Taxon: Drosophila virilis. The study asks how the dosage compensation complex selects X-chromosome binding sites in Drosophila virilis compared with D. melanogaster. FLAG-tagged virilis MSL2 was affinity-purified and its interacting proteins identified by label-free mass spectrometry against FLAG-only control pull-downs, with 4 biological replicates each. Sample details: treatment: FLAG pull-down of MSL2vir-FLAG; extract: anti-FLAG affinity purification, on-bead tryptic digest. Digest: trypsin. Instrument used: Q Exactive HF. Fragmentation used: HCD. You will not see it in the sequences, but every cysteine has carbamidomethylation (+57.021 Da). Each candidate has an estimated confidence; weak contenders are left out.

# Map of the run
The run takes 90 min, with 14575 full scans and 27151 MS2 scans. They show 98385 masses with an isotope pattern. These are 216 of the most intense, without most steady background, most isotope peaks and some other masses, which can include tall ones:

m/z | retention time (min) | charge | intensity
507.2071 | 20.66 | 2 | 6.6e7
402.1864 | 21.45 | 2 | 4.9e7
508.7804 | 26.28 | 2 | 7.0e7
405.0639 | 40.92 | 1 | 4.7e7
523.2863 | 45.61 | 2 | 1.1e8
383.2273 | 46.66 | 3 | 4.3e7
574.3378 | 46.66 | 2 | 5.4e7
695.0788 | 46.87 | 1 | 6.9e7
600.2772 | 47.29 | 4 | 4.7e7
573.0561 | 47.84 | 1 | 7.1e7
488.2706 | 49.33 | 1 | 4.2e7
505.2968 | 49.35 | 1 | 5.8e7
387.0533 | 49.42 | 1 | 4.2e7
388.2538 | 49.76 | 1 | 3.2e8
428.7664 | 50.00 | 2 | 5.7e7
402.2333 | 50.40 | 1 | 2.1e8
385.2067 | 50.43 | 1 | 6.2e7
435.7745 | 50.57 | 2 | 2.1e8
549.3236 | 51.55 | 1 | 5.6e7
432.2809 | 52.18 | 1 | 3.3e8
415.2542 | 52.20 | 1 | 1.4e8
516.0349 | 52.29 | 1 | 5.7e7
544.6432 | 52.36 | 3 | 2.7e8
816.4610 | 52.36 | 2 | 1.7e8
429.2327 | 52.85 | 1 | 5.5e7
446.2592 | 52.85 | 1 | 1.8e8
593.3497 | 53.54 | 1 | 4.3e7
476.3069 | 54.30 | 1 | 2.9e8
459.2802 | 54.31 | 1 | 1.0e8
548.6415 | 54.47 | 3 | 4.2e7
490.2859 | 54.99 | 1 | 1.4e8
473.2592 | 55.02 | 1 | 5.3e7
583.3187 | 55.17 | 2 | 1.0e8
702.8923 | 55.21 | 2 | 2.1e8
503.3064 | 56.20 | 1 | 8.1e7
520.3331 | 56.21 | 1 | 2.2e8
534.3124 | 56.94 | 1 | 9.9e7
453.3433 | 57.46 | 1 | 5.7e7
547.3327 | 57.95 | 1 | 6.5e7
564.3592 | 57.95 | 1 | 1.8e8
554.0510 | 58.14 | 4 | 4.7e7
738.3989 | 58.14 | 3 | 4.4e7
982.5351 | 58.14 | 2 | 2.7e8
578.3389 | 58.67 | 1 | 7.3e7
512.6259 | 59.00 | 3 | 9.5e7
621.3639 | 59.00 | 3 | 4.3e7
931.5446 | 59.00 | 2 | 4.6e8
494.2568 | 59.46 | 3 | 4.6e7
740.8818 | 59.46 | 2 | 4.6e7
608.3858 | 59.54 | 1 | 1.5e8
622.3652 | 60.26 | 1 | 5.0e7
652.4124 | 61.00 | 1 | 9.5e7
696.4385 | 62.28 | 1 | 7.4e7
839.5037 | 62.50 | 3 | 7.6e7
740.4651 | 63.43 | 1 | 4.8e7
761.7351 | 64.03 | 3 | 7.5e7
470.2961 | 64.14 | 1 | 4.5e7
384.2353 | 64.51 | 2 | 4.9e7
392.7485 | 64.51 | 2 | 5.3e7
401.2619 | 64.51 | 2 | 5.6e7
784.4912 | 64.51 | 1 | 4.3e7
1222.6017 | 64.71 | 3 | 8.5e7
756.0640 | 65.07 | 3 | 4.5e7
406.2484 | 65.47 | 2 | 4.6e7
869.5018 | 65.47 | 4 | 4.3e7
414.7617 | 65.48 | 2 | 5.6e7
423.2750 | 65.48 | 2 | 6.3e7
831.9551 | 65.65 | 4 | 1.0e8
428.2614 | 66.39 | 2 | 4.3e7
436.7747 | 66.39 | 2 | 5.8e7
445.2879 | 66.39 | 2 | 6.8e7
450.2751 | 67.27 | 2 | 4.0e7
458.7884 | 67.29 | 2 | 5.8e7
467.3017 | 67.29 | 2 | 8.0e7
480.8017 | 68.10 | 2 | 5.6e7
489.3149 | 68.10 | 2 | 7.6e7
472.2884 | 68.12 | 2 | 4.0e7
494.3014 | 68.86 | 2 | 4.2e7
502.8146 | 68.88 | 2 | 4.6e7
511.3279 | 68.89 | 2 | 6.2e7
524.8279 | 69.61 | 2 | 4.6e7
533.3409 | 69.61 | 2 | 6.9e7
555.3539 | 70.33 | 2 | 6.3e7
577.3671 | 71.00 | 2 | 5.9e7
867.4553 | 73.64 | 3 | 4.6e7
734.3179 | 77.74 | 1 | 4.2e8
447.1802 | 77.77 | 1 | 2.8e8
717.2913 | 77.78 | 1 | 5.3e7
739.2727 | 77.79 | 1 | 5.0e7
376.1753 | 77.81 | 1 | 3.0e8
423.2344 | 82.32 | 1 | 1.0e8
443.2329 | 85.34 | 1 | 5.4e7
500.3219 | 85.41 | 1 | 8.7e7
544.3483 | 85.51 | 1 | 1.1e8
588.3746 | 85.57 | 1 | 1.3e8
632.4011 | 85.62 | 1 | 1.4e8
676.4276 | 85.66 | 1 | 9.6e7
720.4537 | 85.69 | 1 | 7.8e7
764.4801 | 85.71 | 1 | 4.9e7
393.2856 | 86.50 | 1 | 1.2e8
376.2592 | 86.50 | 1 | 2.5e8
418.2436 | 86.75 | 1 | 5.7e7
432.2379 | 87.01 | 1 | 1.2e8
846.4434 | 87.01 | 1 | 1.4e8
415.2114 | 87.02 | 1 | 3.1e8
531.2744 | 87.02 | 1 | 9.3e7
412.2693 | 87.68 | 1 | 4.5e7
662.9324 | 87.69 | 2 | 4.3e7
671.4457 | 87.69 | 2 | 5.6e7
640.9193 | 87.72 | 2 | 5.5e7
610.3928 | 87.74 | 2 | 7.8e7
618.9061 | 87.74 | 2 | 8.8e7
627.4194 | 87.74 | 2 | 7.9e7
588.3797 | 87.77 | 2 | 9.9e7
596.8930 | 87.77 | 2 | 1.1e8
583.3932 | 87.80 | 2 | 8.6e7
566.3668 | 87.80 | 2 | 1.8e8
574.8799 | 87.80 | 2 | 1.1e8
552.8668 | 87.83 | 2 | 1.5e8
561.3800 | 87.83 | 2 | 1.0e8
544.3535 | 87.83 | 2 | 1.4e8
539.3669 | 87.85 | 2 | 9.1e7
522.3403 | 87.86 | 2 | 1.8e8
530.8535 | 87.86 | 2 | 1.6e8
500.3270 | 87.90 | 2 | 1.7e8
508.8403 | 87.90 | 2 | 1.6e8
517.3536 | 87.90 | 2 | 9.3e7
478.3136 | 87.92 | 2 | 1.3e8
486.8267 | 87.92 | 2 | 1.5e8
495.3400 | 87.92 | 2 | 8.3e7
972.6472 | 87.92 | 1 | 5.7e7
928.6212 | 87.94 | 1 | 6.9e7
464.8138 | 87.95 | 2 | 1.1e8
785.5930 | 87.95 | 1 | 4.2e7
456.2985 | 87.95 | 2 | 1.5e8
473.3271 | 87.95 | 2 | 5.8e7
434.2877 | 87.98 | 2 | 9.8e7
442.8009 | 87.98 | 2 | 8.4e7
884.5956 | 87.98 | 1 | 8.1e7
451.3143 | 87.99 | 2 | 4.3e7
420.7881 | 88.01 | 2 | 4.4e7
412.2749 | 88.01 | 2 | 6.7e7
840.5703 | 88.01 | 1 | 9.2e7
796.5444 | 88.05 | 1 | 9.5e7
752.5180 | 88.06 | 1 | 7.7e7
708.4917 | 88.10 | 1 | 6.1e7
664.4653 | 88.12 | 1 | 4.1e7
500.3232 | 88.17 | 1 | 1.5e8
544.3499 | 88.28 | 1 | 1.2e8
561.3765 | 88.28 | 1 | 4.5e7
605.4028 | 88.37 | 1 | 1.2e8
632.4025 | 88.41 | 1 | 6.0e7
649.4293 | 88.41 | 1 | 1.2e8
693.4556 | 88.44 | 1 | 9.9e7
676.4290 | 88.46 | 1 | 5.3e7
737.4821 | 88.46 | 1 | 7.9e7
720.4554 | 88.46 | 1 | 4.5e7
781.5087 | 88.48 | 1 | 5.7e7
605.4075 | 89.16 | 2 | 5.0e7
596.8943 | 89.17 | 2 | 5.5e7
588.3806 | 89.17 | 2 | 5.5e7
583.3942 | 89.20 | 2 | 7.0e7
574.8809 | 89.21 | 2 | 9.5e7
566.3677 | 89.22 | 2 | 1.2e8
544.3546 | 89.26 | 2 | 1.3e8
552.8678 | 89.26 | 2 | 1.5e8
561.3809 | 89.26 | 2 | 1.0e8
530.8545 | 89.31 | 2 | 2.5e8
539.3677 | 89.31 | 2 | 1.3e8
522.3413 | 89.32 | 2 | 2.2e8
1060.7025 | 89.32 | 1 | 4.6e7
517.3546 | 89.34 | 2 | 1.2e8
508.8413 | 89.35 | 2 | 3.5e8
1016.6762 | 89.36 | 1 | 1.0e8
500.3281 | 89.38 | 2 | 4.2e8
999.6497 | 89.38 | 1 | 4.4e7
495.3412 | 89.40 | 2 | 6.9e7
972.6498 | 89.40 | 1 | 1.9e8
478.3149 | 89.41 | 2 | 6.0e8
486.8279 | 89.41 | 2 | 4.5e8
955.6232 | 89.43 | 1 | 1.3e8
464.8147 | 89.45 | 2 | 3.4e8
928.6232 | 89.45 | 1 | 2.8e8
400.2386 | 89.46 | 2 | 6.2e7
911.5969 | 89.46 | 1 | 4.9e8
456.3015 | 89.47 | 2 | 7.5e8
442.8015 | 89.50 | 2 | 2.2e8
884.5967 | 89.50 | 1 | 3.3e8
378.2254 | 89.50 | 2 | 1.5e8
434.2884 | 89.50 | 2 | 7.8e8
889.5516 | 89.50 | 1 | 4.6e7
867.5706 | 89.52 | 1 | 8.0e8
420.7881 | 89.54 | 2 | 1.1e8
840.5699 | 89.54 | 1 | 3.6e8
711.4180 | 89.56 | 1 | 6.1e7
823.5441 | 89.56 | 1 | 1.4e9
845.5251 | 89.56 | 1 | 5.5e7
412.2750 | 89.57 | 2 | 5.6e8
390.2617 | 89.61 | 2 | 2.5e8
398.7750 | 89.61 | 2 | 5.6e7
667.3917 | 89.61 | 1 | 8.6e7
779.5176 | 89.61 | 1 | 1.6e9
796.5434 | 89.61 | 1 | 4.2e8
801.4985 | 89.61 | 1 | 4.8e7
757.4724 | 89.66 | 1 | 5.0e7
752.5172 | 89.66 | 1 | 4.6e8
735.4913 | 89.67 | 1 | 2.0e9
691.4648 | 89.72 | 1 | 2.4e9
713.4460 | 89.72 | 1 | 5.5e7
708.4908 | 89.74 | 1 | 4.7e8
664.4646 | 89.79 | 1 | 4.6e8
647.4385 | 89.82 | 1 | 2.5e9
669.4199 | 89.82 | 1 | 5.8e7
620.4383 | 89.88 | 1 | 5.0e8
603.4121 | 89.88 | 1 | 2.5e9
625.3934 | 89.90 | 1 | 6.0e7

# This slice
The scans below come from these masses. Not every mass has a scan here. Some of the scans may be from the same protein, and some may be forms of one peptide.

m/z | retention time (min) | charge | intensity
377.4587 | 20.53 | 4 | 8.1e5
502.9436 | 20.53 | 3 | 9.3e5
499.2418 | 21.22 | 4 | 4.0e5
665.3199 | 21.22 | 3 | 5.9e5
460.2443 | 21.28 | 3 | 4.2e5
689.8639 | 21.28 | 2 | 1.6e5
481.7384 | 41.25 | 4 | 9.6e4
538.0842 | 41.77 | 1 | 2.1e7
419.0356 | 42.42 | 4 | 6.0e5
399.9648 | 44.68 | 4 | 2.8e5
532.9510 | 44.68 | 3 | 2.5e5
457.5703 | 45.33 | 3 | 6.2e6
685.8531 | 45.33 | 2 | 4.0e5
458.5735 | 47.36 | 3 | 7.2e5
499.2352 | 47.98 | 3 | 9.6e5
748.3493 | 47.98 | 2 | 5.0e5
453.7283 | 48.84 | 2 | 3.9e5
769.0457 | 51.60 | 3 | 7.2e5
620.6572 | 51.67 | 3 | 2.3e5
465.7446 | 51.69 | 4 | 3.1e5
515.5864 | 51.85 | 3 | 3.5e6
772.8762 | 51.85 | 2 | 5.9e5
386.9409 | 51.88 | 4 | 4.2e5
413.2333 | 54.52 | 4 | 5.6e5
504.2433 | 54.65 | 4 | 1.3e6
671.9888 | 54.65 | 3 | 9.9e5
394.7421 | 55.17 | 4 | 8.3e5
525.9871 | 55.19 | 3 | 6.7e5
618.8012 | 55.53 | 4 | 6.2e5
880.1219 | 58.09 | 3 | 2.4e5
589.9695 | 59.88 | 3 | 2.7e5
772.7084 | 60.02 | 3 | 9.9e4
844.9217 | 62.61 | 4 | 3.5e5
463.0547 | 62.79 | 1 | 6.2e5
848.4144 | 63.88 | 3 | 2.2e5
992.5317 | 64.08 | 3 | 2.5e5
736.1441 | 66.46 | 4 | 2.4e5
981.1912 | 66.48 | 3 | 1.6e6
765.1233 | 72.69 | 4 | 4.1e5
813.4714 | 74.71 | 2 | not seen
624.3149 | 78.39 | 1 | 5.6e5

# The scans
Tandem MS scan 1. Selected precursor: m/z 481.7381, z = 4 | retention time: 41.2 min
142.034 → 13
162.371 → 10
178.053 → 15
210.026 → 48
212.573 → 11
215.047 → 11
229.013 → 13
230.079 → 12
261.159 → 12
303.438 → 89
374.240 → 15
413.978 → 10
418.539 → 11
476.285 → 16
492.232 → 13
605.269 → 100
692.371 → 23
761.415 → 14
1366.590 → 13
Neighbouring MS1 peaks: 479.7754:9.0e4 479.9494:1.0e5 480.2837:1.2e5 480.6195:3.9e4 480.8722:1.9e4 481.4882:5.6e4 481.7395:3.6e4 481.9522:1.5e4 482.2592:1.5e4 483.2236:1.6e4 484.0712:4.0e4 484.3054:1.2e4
Best match: RKDQQTGGESGSGGGFLNK isolated at M+1 - 60%
Source protein: DnaJ homolog l(2)tid, mitochondrial (l(2)tid, Q24331), if the peptide is right
Fragment annotation: 692.371 y7 | 374.240 y3 | 492.232 b9-NH3++ | 261.159 y2

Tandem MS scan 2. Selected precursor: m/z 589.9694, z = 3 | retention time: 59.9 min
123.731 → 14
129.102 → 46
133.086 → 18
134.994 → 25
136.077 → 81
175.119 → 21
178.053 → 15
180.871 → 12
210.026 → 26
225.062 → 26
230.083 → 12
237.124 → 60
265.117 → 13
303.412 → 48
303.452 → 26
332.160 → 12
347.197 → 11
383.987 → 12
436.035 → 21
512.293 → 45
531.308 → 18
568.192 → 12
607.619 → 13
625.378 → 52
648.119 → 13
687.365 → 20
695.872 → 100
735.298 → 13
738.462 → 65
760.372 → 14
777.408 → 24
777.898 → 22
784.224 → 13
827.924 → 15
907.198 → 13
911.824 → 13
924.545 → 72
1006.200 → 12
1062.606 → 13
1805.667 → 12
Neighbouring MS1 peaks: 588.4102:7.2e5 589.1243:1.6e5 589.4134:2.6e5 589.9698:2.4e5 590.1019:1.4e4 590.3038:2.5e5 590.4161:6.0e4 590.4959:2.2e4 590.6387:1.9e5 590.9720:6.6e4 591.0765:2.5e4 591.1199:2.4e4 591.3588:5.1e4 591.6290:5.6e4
Best match: (+42.01)-ATYSNQHWLLSHIR - 99%
Source protein: Uncharacterized protein (Dvir\GJ22011, B4LQA4)
Fragment annotation: 695.872 y11++ | 136.077 imm Y | 924.545 y7 | 738.462 y6 | 237.124 internal TY-CO | 625.378 y5 | 512.293 y4 | 777.408 y12++ | 175.119 y1 | 687.365 y11-NH3++ | 531.308 y8++ | 827.924 y13++ | 265.117 internal TY

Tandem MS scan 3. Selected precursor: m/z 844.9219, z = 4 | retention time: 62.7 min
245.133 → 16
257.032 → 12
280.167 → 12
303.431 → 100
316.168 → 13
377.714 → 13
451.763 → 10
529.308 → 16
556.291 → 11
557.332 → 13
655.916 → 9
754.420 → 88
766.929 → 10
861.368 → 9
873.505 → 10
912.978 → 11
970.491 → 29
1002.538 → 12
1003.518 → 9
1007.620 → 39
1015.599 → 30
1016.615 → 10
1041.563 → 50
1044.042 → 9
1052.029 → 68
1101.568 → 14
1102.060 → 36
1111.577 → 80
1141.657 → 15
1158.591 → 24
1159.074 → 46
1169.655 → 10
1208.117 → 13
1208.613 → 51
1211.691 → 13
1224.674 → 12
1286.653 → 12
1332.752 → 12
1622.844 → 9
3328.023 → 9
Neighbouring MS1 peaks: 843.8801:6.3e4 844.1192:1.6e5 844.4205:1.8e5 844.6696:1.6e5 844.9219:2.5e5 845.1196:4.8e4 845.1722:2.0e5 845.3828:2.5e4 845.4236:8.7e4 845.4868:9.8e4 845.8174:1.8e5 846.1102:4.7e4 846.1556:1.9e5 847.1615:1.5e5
Best match: MLATGSNEGVVNVYDYESIYKSTVPQPEKR isolated at M+2 - 75%; alternatively MLATGSNEGVVN(+0.98)VYDYESIYKSTVPQPEKR isolated at M+1 - 20%
Source protein: U3 small nucleolar RNA-associated protein 18 homolog (Dvir\GJ14994, B4MFP9)
Fragment annotation (first sequence): 754.420 y6 | 1052.029 y17++ | 1208.613 y20++ isotope | 1041.563 y9 | 1102.060 y18++ isotope | 970.491 y16++ | 1158.591 y19++ | 245.133 b2 | 529.308 y4 | 1101.568 y18++ | 1208.117 y20++ | 377.714 y6++ | 316.168 b3 | 1332.752 y11 | 912.978 y15++ | 1169.655 y10 | 766.929 y13++ | 861.368 b9

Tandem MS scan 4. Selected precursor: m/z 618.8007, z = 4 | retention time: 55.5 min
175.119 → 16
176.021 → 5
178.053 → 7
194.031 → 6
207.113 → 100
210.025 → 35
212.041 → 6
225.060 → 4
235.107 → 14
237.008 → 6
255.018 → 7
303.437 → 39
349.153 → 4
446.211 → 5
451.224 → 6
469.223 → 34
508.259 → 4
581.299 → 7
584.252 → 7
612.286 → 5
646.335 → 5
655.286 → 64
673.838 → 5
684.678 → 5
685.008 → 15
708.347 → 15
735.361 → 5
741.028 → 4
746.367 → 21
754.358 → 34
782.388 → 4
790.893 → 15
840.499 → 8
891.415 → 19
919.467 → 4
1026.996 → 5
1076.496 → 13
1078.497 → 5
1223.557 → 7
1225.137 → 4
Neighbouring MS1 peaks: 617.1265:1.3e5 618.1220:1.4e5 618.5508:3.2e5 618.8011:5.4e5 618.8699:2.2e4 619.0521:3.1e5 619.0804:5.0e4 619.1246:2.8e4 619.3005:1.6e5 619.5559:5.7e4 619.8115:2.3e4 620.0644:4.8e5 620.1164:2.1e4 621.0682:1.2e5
Best match: SFNADVHRAHIFGQHVADYMR isolated at M+1 - 99%
Source protein: Large ribosomal subunit protein uL18 (Dvir\GJ15046, A0A0Q9WH39)
Fragment annotation: 207.113 a2 | 655.286 y5 | 754.358 y6 | 469.223 y3 | 746.367 y19+++ | 891.415 y7 | 175.119 y1 | 685.008 y17+++ isotope | 708.347 y18+++ | 790.893 b14++ | 235.107 b2 | 1076.496 y9 | 584.252 y4 | 1223.557 y10 | 446.211 y7++ | 646.335 y16+++ | 612.286 y10++ | 684.678 y17+++ | 349.153 b3 | 782.388 b14-NH3++ | 919.467 y15++

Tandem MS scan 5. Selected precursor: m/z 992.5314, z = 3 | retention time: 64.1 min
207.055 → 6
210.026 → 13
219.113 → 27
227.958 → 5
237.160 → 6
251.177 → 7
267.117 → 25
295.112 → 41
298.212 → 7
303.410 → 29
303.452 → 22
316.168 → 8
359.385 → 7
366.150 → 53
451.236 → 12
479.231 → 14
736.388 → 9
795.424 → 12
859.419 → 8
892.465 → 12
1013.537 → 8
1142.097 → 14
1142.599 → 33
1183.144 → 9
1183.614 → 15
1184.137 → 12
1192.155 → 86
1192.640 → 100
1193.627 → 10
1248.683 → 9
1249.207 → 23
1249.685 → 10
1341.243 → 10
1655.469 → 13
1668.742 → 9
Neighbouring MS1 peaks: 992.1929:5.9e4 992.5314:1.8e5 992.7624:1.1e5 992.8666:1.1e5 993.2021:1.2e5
Best match: no peptide assigned

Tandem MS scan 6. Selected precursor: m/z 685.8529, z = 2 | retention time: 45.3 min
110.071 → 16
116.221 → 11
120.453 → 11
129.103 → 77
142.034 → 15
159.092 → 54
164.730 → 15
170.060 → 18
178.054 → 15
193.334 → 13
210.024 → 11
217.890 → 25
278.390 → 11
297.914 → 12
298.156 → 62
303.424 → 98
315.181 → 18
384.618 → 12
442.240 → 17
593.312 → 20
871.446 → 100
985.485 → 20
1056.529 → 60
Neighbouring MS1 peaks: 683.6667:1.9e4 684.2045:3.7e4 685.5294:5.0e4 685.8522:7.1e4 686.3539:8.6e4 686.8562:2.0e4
Best match: WKANPFGGASHAK - 90%
Source protein: Small ribosomal subunit protein uS12 (Dvir\GJ22302, B4LLE1)
Fragment annotation: 871.446 y9 | 129.103 y1-H2O | 298.156 b2-NH3 | 1056.529 y11 | 159.092 imm W | 985.485 y10 | 315.181 b2 | 442.240 y4 | 110.071 imm H

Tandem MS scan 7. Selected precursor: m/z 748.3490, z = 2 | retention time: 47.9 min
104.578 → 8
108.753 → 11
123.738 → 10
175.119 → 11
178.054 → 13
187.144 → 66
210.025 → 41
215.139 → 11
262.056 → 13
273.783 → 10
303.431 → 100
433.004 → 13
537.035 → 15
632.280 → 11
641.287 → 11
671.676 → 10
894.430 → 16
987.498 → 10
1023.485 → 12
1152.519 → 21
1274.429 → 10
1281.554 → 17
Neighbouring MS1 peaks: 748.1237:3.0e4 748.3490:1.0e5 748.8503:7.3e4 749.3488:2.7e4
Best match: TLEEEDEEAFKR - 90%
Source protein: Large ribosomal subunit protein uL18 (Dvir\GJ15046, A0A0Q9WH39)
Fragment annotation: 187.144 a2 | 1152.519 y9 | 1281.554 y10 | 894.430 y7 | 1023.485 y8 | 641.287 y10++ | 215.139 b2 | 632.280 y10-H2O++ | 175.119 y1

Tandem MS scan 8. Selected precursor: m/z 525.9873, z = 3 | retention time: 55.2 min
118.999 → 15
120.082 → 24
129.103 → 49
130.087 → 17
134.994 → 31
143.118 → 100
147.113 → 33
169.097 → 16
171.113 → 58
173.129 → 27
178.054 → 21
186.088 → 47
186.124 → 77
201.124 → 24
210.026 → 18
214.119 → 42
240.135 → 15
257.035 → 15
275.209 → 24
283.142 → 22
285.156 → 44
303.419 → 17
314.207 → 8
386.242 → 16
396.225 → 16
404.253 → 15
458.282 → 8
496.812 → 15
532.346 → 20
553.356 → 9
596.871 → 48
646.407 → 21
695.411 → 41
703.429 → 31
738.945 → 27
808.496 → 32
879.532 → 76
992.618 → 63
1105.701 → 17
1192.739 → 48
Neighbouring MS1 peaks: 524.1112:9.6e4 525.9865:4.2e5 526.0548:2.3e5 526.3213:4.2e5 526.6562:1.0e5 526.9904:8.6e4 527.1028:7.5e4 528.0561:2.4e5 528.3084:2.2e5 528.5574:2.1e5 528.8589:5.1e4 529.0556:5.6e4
Best match: VANVSLLALYKEKK - 99%
Source protein: Small ribosomal subunit protein uS12 (Dvir\GJ22302, B4LLE1)
Fragment annotation: 143.118 a2 | 186.124 internal NV-CO | 879.532 y7 | 992.618 y8 | 171.113 b2 | 129.103 y1-H2O | 596.871 y10++ | 1192.739 y10 | 186.088 internal AN | 285.156 b3 | 214.119 internal NV | 695.411 y5 | 147.113 y1 | 808.496 y6 | 703.429 y12++ | 738.945 y13++ | 173.129 internal SL-CO | 275.209 y2 | 201.124 internal SL | 646.407 y11++ | 532.346 y4 | 130.087 y1-NH3 | 1105.701 y9 | 386.242 y3-H2O | 404.253 y3 | 496.812 y8++ | 553.356 y9++ | 314.207 internal SLL

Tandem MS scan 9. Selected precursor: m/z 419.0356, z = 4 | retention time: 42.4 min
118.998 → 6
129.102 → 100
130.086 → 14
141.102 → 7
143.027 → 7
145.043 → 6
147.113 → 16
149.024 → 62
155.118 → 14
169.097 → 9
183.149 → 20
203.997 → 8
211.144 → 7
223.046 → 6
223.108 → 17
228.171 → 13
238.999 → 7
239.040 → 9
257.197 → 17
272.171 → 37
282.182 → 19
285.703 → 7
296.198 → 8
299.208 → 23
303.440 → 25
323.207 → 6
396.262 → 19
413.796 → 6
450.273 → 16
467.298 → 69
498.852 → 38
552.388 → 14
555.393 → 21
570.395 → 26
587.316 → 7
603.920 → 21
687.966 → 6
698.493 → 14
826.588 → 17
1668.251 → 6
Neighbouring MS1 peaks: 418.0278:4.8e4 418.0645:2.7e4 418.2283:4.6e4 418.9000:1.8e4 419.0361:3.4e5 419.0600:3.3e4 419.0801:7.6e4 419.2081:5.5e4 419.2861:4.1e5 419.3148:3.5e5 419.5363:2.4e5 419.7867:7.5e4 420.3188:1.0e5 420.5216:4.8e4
Best match: unassigned

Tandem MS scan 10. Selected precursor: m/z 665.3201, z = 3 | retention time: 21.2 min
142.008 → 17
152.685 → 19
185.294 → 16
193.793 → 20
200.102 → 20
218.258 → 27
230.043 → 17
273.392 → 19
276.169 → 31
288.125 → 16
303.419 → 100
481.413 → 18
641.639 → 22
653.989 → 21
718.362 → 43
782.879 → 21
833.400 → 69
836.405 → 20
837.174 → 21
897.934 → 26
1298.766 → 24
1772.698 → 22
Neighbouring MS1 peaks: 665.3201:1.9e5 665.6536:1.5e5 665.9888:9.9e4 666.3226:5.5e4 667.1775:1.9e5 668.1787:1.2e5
Best match: AGAETESAKGQQSEKSETR - 90%
Source protein: DnaJ homolog l(2)tid, mitochondrial (l(2)tid, Q24331)
Fragment annotation: 833.400 y15++ | 718.362 y13++ | 276.169 y2 | 897.934 y16++ | 641.639 y18+++ | 782.879 y14++ | 200.102 b3 | 836.405 y7

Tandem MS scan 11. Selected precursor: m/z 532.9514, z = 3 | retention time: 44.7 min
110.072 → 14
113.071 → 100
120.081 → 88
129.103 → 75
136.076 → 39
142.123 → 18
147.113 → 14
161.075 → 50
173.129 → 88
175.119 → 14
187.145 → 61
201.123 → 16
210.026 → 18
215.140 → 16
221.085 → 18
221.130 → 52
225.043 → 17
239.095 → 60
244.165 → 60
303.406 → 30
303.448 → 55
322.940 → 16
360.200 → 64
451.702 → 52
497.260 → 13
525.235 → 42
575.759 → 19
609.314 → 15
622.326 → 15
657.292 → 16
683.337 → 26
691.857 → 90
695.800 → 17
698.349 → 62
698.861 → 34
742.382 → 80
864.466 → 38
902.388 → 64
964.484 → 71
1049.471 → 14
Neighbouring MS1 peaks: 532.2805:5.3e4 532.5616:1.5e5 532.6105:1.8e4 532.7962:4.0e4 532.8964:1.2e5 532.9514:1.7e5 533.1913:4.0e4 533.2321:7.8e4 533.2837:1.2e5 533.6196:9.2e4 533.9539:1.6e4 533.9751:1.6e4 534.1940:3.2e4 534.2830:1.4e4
Best match: LTFQDKNKYNTPK - 99%
Source protein: Large ribosomal subunit protein uL18 (Dvir\GJ15046, A0A0Q9WH39)
Fragment annotation: 691.857 y11++ | 120.081 imm F | 742.382 y12++ | 129.103 y1-H2O | 187.145 a2 | 244.165 y2 | 221.130 y4-H2O++ | 136.076 imm Y | 864.466 y7 | 683.337 y11-NH3++ | 215.140 b2 | 622.326 y5 | 609.314 y10-H2O++ | 147.113 y1
Apparently also in the isolation window: GMQETFGSTCHGAGR, charge 3, m/z 532.56; its peaks: 175.119 y1 | 360.200 y4 | 497.260 y5 | 657.292 y6 | 902.388 y9

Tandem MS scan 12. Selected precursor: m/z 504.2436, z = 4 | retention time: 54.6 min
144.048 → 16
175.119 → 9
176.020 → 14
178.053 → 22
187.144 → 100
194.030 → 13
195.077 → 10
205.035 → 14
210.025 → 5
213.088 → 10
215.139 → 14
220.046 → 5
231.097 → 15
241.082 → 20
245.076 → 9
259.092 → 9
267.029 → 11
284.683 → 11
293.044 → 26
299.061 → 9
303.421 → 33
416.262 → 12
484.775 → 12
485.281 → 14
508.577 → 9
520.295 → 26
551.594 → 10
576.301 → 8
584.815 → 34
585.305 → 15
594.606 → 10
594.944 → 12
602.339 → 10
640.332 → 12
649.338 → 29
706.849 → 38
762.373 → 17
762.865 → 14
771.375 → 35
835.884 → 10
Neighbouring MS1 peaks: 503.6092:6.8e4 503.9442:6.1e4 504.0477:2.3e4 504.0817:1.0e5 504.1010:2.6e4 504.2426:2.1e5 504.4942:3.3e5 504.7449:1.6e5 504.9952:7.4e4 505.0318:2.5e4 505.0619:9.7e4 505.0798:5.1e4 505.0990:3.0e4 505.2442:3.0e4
Best match: TLEEEDEEAFKRQFSR - 99%
Source protein: Large ribosomal subunit protein uL18 (Dvir\GJ15046, A0A0Q9WH39)
Fragment annotation: 187.144 a2 | 706.849 y11++ | 771.375 y12++ | 584.815 y9++ | 649.338 y10++ | 520.295 y8++ | 241.082 internal EE-H2O | 762.373 y12-H2O++ | 231.097 internal EE-CO | 215.139 b2 | 762.865 y12-NH3++ | 485.281 y7++ isotope | 484.775 y7++ | 640.332 y10-H2O++ | 835.884 y13++ | 175.119 y1 | 245.076 internal ED | 259.092 internal EE | 576.301 y9-NH3++

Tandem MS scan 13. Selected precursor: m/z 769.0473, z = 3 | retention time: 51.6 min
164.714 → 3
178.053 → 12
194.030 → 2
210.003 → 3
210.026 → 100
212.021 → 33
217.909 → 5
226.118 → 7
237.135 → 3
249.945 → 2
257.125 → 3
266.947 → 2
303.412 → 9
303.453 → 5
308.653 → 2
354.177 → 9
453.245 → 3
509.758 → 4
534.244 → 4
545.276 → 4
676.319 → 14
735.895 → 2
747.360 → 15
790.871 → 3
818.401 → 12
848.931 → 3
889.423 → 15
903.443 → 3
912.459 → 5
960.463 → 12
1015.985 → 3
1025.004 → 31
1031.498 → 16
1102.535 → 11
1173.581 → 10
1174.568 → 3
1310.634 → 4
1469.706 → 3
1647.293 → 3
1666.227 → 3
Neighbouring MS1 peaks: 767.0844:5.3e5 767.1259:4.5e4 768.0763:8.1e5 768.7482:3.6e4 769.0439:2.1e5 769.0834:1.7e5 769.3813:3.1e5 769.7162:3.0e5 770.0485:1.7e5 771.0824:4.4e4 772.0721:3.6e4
Best match: GAQPQQVQGTHAAAAAAAAANNMR - 99%
Source protein: Polyadenylate-binding protein (Dvir\GJ21671, B4LKW8)
Fragment annotation: 1025.004 y21++ | 1031.498 y11 | 747.360 y7 | 889.423 y9 | 676.319 y6 | 818.401 y8 | 960.463 y10 | 1102.535 y12 | 1173.581 y13 | 354.177 b4 | 226.118 internal QP | 912.459 y19++ | 534.244 y4 | 1310.634 y14 | 1015.985 y21-H2O++ | 257.125 b3 | 903.443 y19-H2O++ | 1469.706 b16-H2O | 453.245 internal PQQV

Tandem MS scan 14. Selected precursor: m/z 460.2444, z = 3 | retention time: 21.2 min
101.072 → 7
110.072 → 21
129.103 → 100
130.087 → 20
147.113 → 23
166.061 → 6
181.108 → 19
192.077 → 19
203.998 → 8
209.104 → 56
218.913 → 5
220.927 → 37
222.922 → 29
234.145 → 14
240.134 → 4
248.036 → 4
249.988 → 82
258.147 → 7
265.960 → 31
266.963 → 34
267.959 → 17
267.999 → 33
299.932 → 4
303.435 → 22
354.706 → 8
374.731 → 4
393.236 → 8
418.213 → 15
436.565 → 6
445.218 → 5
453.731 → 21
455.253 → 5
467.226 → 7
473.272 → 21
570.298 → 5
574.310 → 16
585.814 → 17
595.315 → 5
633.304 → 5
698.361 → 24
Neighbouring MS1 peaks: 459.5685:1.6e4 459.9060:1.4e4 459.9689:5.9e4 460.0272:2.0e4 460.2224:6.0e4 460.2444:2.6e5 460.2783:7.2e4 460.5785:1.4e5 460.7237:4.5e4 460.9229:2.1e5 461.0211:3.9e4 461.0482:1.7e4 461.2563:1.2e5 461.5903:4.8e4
Best match: AHQAIRNDPTQK - 90%
Source protein: Large ribosomal subunit protein uL18 (Dvir\GJ15046, A0A0Q9WH39)
Fragment annotation: 129.103 y1-H2O | 209.104 b2 | 147.113 y1 | 110.072 imm H | 473.272 y4 | 453.731 b8++ | 130.087 y1-NH3 | 181.108 a2 | 585.814 y10++ | 258.147 y2-NH3 | 101.072 imm Q | 436.565 y11+++ | 445.218 b8-NH3++

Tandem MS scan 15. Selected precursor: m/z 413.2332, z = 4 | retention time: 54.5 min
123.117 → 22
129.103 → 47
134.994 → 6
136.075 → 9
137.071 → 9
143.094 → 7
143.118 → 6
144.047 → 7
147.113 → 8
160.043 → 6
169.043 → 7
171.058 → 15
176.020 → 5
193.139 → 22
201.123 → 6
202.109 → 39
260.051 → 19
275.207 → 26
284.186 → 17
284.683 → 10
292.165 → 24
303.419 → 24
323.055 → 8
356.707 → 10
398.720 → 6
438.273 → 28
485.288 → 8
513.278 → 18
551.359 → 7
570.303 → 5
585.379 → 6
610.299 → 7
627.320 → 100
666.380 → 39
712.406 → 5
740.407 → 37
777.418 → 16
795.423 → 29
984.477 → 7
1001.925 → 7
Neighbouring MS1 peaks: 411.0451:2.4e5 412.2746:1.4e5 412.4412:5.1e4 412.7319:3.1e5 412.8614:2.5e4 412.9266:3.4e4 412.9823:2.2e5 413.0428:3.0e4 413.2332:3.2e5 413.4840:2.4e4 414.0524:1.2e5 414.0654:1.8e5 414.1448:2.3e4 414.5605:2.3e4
Best match: LGIRADNIEDIYKK isolated at M+2 - 99%
Source protein: Large ribosomal subunit protein uL18 (Dvir\GJ15046, A0A0Q9WH39)
Fragment annotation: 129.103 y1-H2O | 666.380 y5 | 740.407 b7 | 795.423 y6 | 438.273 y3 | 275.207 y2 | 777.418 y6-H2O | 136.075 imm Y | 147.113 y1 | 551.359 y4 | 143.118 a2 | 712.406 a7

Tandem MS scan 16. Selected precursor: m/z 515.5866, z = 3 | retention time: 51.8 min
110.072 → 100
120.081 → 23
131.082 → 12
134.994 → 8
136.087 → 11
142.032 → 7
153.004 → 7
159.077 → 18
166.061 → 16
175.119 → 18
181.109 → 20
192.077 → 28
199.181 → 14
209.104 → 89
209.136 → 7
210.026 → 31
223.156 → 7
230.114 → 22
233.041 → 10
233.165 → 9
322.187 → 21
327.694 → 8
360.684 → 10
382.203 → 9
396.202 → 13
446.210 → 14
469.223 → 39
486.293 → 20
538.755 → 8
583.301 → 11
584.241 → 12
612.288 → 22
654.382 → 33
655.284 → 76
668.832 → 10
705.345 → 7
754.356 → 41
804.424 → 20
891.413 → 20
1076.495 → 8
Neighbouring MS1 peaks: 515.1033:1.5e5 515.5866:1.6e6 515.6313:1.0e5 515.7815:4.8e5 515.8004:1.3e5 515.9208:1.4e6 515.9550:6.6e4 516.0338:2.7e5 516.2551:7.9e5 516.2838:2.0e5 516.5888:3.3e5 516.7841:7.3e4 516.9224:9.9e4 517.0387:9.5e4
Best match: AHIFGQHVADYMR - 99%
Source protein: Large ribosomal subunit protein uL18 (Dvir\GJ15046, A0A0Q9WH39)
Fragment annotation: 110.072 imm H | 209.104 b2 | 655.284 y5 | 754.356 y6 | 469.223 y3 | 120.081 imm F | 612.288 y10++ | 322.187 b3 | 181.109 a2 | 891.413 y7 | 175.119 y1 | 446.210 y7++ | 396.202 b7++ | 668.832 y11++ | 538.755 y9++ | 1076.495 y9

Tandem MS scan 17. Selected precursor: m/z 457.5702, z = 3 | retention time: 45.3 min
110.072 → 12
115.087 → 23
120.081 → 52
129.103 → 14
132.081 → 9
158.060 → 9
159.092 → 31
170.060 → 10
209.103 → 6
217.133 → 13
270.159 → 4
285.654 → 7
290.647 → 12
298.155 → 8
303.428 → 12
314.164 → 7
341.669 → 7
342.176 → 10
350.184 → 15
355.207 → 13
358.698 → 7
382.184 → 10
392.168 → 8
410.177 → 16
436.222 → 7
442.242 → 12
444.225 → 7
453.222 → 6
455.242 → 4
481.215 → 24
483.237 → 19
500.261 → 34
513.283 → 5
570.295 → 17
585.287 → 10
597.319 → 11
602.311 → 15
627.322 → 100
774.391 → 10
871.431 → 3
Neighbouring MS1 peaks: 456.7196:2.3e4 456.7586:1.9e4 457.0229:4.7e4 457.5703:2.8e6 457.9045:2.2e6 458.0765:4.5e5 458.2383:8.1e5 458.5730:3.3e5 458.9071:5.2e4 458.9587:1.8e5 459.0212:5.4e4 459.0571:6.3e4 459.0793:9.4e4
Best match: WKANPFGGASHAK - 99%
Source protein: Small ribosomal subunit protein uS12 (Dvir\GJ22302, B4LLE1)
Fragment annotation: 627.322 y7 | 120.081 imm F | 500.261 b4 | 159.092 imm W | 483.237 b4-NH3 | 570.295 y6 | 129.103 y1-H2O | 355.207 y3 | 110.072 imm H | 442.242 y4 | 290.647 b5-NH3++ | 597.319 b5 | 774.391 y8 | 298.155 b2-NH3 | 436.222 y9++ | 314.164 y7++ | 285.654 y6++ | 209.103 internal HA | 513.283 y5 | 871.431 y9

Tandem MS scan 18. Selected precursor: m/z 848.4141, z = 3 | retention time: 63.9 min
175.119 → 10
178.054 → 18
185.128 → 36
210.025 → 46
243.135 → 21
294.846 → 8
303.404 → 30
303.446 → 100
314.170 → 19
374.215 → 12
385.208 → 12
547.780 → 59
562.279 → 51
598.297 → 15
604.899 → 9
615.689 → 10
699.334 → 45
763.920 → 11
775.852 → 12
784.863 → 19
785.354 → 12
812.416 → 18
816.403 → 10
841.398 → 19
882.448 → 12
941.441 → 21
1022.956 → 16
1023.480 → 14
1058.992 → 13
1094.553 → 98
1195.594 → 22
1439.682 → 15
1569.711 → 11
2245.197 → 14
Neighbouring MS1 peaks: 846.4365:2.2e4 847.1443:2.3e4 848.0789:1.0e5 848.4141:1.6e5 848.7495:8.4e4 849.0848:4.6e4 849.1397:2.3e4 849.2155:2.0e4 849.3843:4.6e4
Best match: ALLEAYAELEEDTPGQIHGMAQR isolated at M+1 - 98%
Source protein: DnaJ homolog l(2)tid, mitochondrial (l(2)tid, Q24331)
Fragment annotation: 1094.553 y10 | 547.780 y10++ | 562.279 y5 | 699.334 y6 | 185.128 b2 | 1195.594 y11 | 243.135 internal LE | 941.441 y17++ | 784.863 y14++ | 841.398 y15++ | 314.170 internal LEA | 812.416 y7 | 1022.956 y18++ | 598.297 y11++ | 1439.682 y13 | 374.215 y3 | 775.852 y14-H2O++ | 175.119 y1

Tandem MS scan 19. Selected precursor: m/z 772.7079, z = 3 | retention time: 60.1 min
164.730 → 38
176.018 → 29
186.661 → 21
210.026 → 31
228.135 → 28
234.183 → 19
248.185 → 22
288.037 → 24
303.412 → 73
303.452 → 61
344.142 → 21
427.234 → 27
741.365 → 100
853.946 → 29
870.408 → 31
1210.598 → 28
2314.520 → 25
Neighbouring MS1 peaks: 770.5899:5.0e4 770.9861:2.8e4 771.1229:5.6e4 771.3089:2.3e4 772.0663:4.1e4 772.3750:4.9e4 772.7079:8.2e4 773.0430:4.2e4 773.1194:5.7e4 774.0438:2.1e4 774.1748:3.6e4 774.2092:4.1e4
Best match: VQGVYEDQWLNIEPGTSSHR isolated at M+1 - 60%
Source protein: DnaJ homolog l(2)tid, mitochondrial (l(2)tid, Q24331), if the peptide is right
Fragment annotation: 741.365 y7 | 870.408 y8 | 228.135 b2 | 1210.598 y11

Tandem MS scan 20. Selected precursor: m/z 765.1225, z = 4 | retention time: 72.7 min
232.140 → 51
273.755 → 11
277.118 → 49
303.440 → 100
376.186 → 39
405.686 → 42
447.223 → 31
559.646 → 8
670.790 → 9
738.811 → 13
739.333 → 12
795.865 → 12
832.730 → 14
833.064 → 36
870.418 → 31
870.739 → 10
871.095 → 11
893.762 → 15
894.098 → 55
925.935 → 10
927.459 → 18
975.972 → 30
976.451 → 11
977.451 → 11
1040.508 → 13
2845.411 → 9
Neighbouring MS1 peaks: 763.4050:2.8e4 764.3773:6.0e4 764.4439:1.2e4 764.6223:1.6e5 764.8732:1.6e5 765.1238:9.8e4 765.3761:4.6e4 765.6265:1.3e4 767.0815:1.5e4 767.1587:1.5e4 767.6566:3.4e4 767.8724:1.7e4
Best match: no peptide assigned

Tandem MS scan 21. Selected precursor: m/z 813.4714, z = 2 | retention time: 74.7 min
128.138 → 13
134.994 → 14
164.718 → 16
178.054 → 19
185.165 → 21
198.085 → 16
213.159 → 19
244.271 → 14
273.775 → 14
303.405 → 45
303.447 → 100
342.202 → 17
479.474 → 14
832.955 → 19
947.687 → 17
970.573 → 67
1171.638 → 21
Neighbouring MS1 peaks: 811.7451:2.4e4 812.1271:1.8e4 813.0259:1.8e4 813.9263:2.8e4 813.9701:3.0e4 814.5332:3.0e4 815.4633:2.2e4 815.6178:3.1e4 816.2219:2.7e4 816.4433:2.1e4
Best match: IVEISNPIIMDLLR - 80%
Source protein: Lon protease homolog, mitochondrial (Dvir\GJ11872, A0A0Q9WV49), if the peptide is right
Fragment annotation: 970.573 y8 | 1171.638 y10 | 185.165 a2 | 213.159 b2 | 342.202 b3

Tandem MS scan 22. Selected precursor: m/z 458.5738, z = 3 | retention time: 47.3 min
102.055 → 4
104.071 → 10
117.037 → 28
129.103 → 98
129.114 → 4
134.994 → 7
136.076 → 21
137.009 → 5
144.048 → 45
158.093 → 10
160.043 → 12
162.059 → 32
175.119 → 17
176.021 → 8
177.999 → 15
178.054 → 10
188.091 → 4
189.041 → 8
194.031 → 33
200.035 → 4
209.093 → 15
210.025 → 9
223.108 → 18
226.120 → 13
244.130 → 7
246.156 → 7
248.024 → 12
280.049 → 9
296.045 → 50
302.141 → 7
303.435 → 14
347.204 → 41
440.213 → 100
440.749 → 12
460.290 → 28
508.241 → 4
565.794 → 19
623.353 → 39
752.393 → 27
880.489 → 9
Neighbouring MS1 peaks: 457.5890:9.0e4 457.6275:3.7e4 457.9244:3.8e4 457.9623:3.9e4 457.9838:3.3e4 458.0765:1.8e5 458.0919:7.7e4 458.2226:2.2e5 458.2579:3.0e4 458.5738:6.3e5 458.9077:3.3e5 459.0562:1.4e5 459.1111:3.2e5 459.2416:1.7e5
Best match: DKSYKEYLTAR - 98%
Source protein: U3 small nucleolar RNA-associated protein 18 homolog (Dvir\GJ14994, B4MFP9)
Fragment annotation: 347.204 y3 | 623.353 y5 | 460.290 y4 | 752.393 y6 | 136.076 imm Y | 565.794 y9++ | 175.119 y1 | 226.120 b2-H2O | 440.749 y7++ | 158.093 y1-NH3 | 880.489 y7 | 246.156 y2 | 244.130 b2 | 102.055 imm E | 129.114 imm R | 508.241 internal SYKE

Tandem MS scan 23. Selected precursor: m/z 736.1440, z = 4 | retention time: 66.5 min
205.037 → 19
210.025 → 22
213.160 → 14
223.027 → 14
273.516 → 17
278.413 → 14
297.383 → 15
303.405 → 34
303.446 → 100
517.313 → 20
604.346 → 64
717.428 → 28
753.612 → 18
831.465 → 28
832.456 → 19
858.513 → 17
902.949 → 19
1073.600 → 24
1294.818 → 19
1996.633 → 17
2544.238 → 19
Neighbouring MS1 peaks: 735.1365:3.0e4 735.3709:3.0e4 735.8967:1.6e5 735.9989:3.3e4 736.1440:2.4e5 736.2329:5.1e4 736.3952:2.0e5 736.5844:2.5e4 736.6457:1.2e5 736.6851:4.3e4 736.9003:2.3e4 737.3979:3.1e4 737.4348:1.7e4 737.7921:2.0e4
Best match: VITSNTKLPEEAELDVQELNLSSAALR isolated at M+1 - 55%
Source protein: NADH dehydrogenase [ubiquinone] 1 alpha subcomplex subunit 8 (Dvir\GJ21249, B4LML9), if the peptide is right
Fragment annotation: 604.346 y6 | 717.428 y7 | 831.465 y8 | 1073.600 y10 | 517.313 y5 | 213.160 b2

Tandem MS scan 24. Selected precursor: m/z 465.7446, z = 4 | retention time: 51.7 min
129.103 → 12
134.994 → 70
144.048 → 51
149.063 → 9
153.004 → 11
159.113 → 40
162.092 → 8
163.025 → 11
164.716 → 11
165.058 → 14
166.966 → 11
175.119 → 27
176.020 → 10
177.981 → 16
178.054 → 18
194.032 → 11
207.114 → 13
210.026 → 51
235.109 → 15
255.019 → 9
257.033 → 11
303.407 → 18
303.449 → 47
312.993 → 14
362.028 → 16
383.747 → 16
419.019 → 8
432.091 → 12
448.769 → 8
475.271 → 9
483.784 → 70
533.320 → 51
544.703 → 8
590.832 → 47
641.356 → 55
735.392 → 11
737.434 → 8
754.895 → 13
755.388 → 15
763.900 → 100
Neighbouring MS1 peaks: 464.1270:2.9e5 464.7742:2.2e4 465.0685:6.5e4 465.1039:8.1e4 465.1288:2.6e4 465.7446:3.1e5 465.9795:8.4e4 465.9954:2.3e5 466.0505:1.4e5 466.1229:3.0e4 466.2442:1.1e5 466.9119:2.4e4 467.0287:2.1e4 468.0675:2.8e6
Best match: FSVGGMTDVAEIKGHRR - 99%
Source protein: Lon protease homolog, mitochondrial (Dvir\GJ11872, A0A0Q9WV49)
Fragment annotation: 763.900 y14++ | 483.784 y8++ | 641.356 y11++ | 533.320 y9++ | 590.832 y10++ | 175.119 y1 | 383.747 y6++ | 235.109 b2 | 755.388 y14-NH3++ | 754.895 y14-H2O++ | 207.114 a2 | 735.392 y13++ | 475.271 y8-NH3++

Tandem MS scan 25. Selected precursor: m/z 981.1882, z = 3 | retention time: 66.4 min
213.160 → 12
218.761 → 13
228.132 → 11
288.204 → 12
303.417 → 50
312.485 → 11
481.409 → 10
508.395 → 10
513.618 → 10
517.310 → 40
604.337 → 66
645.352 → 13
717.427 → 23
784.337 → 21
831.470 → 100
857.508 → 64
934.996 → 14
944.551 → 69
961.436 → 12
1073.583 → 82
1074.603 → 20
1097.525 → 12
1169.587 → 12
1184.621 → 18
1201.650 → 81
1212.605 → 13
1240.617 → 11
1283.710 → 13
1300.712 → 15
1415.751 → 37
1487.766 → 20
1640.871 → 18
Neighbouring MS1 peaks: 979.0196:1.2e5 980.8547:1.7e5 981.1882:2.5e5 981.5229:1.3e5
Best match: VITSNTKLPEEAELDVQELNLSSAALR isolated at M+1 - 90%
Source protein: NADH dehydrogenase [ubiquinone] 1 alpha subcomplex subunit 8 (Dvir\GJ21249, B4LML9)
Fragment annotation: 831.470 y8 | 1073.583 y10 | 1201.650 y11 | 944.551 y9 | 604.337 y6 | 857.508 b8 | 517.310 y5 | 1415.751 y13 | 717.427 y7 | 1184.621 y11-NH3 | 1640.871 y15-NH3 | 1300.712 y12 | 1283.710 y12-NH3 | 213.160 b2 | 288.204 y2 | 228.132 internal VQ

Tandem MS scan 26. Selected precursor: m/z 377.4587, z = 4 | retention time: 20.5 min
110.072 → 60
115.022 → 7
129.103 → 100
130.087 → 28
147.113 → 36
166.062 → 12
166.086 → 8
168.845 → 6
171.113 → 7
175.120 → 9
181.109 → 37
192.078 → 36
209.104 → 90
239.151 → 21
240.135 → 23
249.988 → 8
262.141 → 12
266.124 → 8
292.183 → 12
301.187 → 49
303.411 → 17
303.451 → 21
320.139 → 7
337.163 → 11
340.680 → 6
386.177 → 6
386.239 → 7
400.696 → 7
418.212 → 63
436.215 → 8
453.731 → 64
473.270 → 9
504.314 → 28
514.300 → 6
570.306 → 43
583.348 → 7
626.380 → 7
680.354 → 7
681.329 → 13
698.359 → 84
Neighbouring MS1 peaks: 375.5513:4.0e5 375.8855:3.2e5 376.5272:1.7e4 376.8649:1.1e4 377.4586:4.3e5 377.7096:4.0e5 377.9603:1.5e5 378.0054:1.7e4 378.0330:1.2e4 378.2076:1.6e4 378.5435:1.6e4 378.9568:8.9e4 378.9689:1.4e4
Compared with scan 14, the neutral mass is about 128.09 Da heavier. The peaks in common include scan 14's b2, b8++ and y1.
Best match: AHQAIRNDPTQKK - 90%
Source protein: Large ribosomal subunit protein uL18 (Dvir\GJ15046, A0A0Q9WH39)
Fragment annotation: 129.103 y1-H2O | 209.104 b2 | 453.731 b8++ | 110.072 imm H | 301.187 y5++ | 181.109 a2 | 147.113 y1 | 504.314 y4 | 130.087 y1-NH3 | 292.183 y5-H2O++ | 337.163 b3 | 266.124 internal HQ | 386.239 y3-NH3 | 320.139 b3-NH3 | 386.177 internal RND

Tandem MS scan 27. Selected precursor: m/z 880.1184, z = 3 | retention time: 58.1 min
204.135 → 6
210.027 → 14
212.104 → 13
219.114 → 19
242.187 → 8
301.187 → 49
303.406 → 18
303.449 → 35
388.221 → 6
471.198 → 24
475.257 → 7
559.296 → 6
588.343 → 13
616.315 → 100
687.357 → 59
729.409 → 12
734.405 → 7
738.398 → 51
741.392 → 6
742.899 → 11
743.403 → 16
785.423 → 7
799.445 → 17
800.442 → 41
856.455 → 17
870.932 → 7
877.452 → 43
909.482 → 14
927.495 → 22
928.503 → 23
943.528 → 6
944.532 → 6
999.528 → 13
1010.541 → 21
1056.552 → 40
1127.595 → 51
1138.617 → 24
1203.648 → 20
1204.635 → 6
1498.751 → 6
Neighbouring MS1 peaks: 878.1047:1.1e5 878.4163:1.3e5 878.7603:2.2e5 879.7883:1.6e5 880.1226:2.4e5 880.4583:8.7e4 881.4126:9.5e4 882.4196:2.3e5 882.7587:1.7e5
Best match: AITGQQSVAAPN(+0.98)MQIAGAQIAGGAQQR - 60%; alternatively AITGQQSVAAPNMQ(+0.98)IAGAQIAGGAQQR - 20%; alternatively AITGQQSVAAPNMQIAGAQIAGGAQQR isolated at M+1 - 10%
Source protein: Polyadenylate-binding protein (Dvir\GJ21671, B4LKW8)
Fragment annotation (first sequence): 616.315 y6 | 687.357 y7 | 1127.595 y12 | 800.442 y8 | 1056.552 y11 | 928.503 y9 | 927.495 b10 | 856.455 b9 | 909.482 b10-H2O | 999.528 y10 | 785.423 b8 | 559.296 y5

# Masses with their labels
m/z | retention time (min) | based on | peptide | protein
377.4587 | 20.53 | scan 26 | AHQAIRNDPTQKK | Large ribosomal subunit protein uL18 (A0A0Q9WH39)
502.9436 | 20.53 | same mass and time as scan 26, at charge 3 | AHQAIRNDPTQKK | Large ribosomal subunit protein uL18 (A0A0Q9WH39)
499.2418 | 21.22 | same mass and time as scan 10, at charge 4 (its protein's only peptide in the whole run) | AGAETESAKGQQSEKSETR | l(2)tid (rests on one peptide)
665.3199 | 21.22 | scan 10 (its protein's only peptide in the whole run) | AGAETESAKGQQSEKSETR | l(2)tid (rests on one peptide)
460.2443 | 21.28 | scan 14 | AHQAIRNDPTQK | Large ribosomal subunit protein uL18 (A0A0Q9WH39)
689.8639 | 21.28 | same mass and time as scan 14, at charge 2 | AHQAIRNDPTQK | Large ribosomal subunit protein uL18 (A0A0Q9WH39)
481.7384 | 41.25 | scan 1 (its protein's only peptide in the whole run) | RKDQQTGGESGSGGGFLNK isolated at M+1 (uncertain) | l(2)tid, if the peptide is right (rests on one peptide)
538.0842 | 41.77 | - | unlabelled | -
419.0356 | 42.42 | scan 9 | unlabelled | -
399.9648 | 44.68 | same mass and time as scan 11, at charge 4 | LTFQDKNKYNTPK | Large ribosomal subunit protein uL18 (A0A0Q9WH39)
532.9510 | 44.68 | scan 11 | LTFQDKNKYNTPK | Large ribosomal subunit protein uL18 (A0A0Q9WH39)
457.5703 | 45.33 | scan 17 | WKANPFGGASHAK | Small ribosomal subunit protein uS12 (B4LLE1)
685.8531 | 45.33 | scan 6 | WKANPFGGASHAK | Small ribosomal subunit protein uS12 (B4LLE1)
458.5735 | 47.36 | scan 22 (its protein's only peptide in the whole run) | DKSYKEYLTAR | U3 small nucleolar RNA-associated protein 18 homolog (B4MFP9) (rests on one peptide)
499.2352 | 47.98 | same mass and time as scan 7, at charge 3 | TLEEEDEEAFKR | Large ribosomal subunit protein uL18 (A0A0Q9WH39)
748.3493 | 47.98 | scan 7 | TLEEEDEEAFKR | Large ribosomal subunit protein uL18 (A0A0Q9WH39)
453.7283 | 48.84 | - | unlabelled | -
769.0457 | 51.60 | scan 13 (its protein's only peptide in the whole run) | GAQPQQVQGTHAAAAAAAAANNMR | Polyadenylate-binding protein (B4LKW8) (rests on one peptide)
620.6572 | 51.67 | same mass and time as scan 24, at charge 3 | FSVGGMTDVAEIKGHRR | Lon protease homolog, mitochondrial (A0A0Q9WV49)
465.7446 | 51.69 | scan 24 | FSVGGMTDVAEIKGHRR | Lon protease homolog, mitochondrial (A0A0Q9WV49)
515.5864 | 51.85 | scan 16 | AHIFGQHVADYMR | Large ribosomal subunit protein uL18 (A0A0Q9WH39)
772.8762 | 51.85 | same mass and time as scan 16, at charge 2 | AHIFGQHVADYMR | Large ribosomal subunit protein uL18 (A0A0Q9WH39)
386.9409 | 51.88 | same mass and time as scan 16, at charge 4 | AHIFGQHVADYMR | Large ribosomal subunit protein uL18 (A0A0Q9WH39)
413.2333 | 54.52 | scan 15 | LGIRADNIEDIYKK isolated at M+2 | Large ribosomal subunit protein uL18 (A0A0Q9WH39)
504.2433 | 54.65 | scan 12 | TLEEEDEEAFKRQFSR | Large ribosomal subunit protein uL18 (A0A0Q9WH39)
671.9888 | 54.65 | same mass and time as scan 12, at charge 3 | TLEEEDEEAFKRQFSR | Large ribosomal subunit protein uL18 (A0A0Q9WH39)
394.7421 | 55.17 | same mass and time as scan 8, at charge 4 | VANVSLLALYKEKK | Small ribosomal subunit protein uS12 (B4LLE1)
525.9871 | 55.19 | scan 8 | VANVSLLALYKEKK | Small ribosomal subunit protein uS12 (B4LLE1)
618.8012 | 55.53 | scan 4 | SFNADVHRAHIFGQHVADYMR isolated at M+1 | Large ribosomal subunit protein uL18 (A0A0Q9WH39)
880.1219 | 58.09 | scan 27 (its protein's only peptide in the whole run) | AITGQQSVAAPN(+0.98)MQIAGAQIAGGAQQR (uncertain) | Polyadenylate-binding protein (B4LKW8) (rests on one peptide)
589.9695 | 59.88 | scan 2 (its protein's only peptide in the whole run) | (+42.01)-ATYSNQHWLLSHIR | Uncharacterized protein (B4LQA4) (rests on one peptide)
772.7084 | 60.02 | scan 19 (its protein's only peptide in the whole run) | VQGVYEDQWLNIEPGTSSHR isolated at M+1 (uncertain) | l(2)tid, if the peptide is right (rests on one peptide)
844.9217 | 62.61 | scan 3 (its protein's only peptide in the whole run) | MLATGSNEGVVNVYDYESIYKSTVPQPEKR isolated at M+2 (uncertain) | U3 small nucleolar RNA-associated protein 18 homolog (B4MFP9) (rests on one peptide)
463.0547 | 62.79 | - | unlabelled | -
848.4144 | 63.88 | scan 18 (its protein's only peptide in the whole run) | ALLEAYAELEEDTPGQIHGMAQR isolated at M+1 | l(2)tid (rests on one peptide)
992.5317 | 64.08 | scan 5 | unlabelled | -
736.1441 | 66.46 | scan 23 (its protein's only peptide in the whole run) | VITSNTKLPEEAELDVQELNLSSAALR isolated at M+1 (uncertain) | NADH dehydrogenase [ubiquinone] 1 alpha subcomplex subunit 8 (B4LML9), if the peptide is right (rests on one peptide)
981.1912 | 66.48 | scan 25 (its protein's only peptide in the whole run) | VITSNTKLPEEAELDVQELNLSSAALR isolated at M+1 | NADH dehydrogenase [ubiquinone] 1 alpha subcomplex subunit 8 (B4LML9) (rests on one peptide)
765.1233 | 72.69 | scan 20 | unlabelled | -
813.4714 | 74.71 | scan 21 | IVEISNPIIMDLLR (uncertain) | Lon protease homolog, mitochondrial (A0A0Q9WV49), if the peptide is right
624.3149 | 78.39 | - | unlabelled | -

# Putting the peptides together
- Scans 3 and 22: 2 peptides of U3 small nucleolar RNA-associated protein 18 homolog (Dvir\GJ14994, B4MFP9). These scans cover residues 131-141 and 392-421 of its 508 residues.
- Scans 4, 7, 11, 12, 14, 15, 16 and 26: 8 peptides of Large ribosomal subunit protein uL18 (Dvir\GJ15046, A0A0Q9WH39). These scans cover residues 36-48, 189-225 and 229-255 of its 299 residues.
- Scans 6, 8 and 17: 2 peptides of Small ribosomal subunit protein uS12 (Dvir\GJ22302, B4LLE1). These scans cover residues 36-48 and 125-138 of its 143 residues.
- Scans 10 and 18: 2 peptides of DnaJ homolog l(2)tid, mitochondrial (l(2)tid, Q24331). These scans cover residues 429-451 and 486-504 of its 529 residues. Scans 1 and 19 may belong here too.
- Scans 13 and 27: 2 peptides of Polyadenylate-binding protein (Dvir\GJ21671, B4LKW8). These scans cover residues 475-498 and 504-530 of its 645 residues.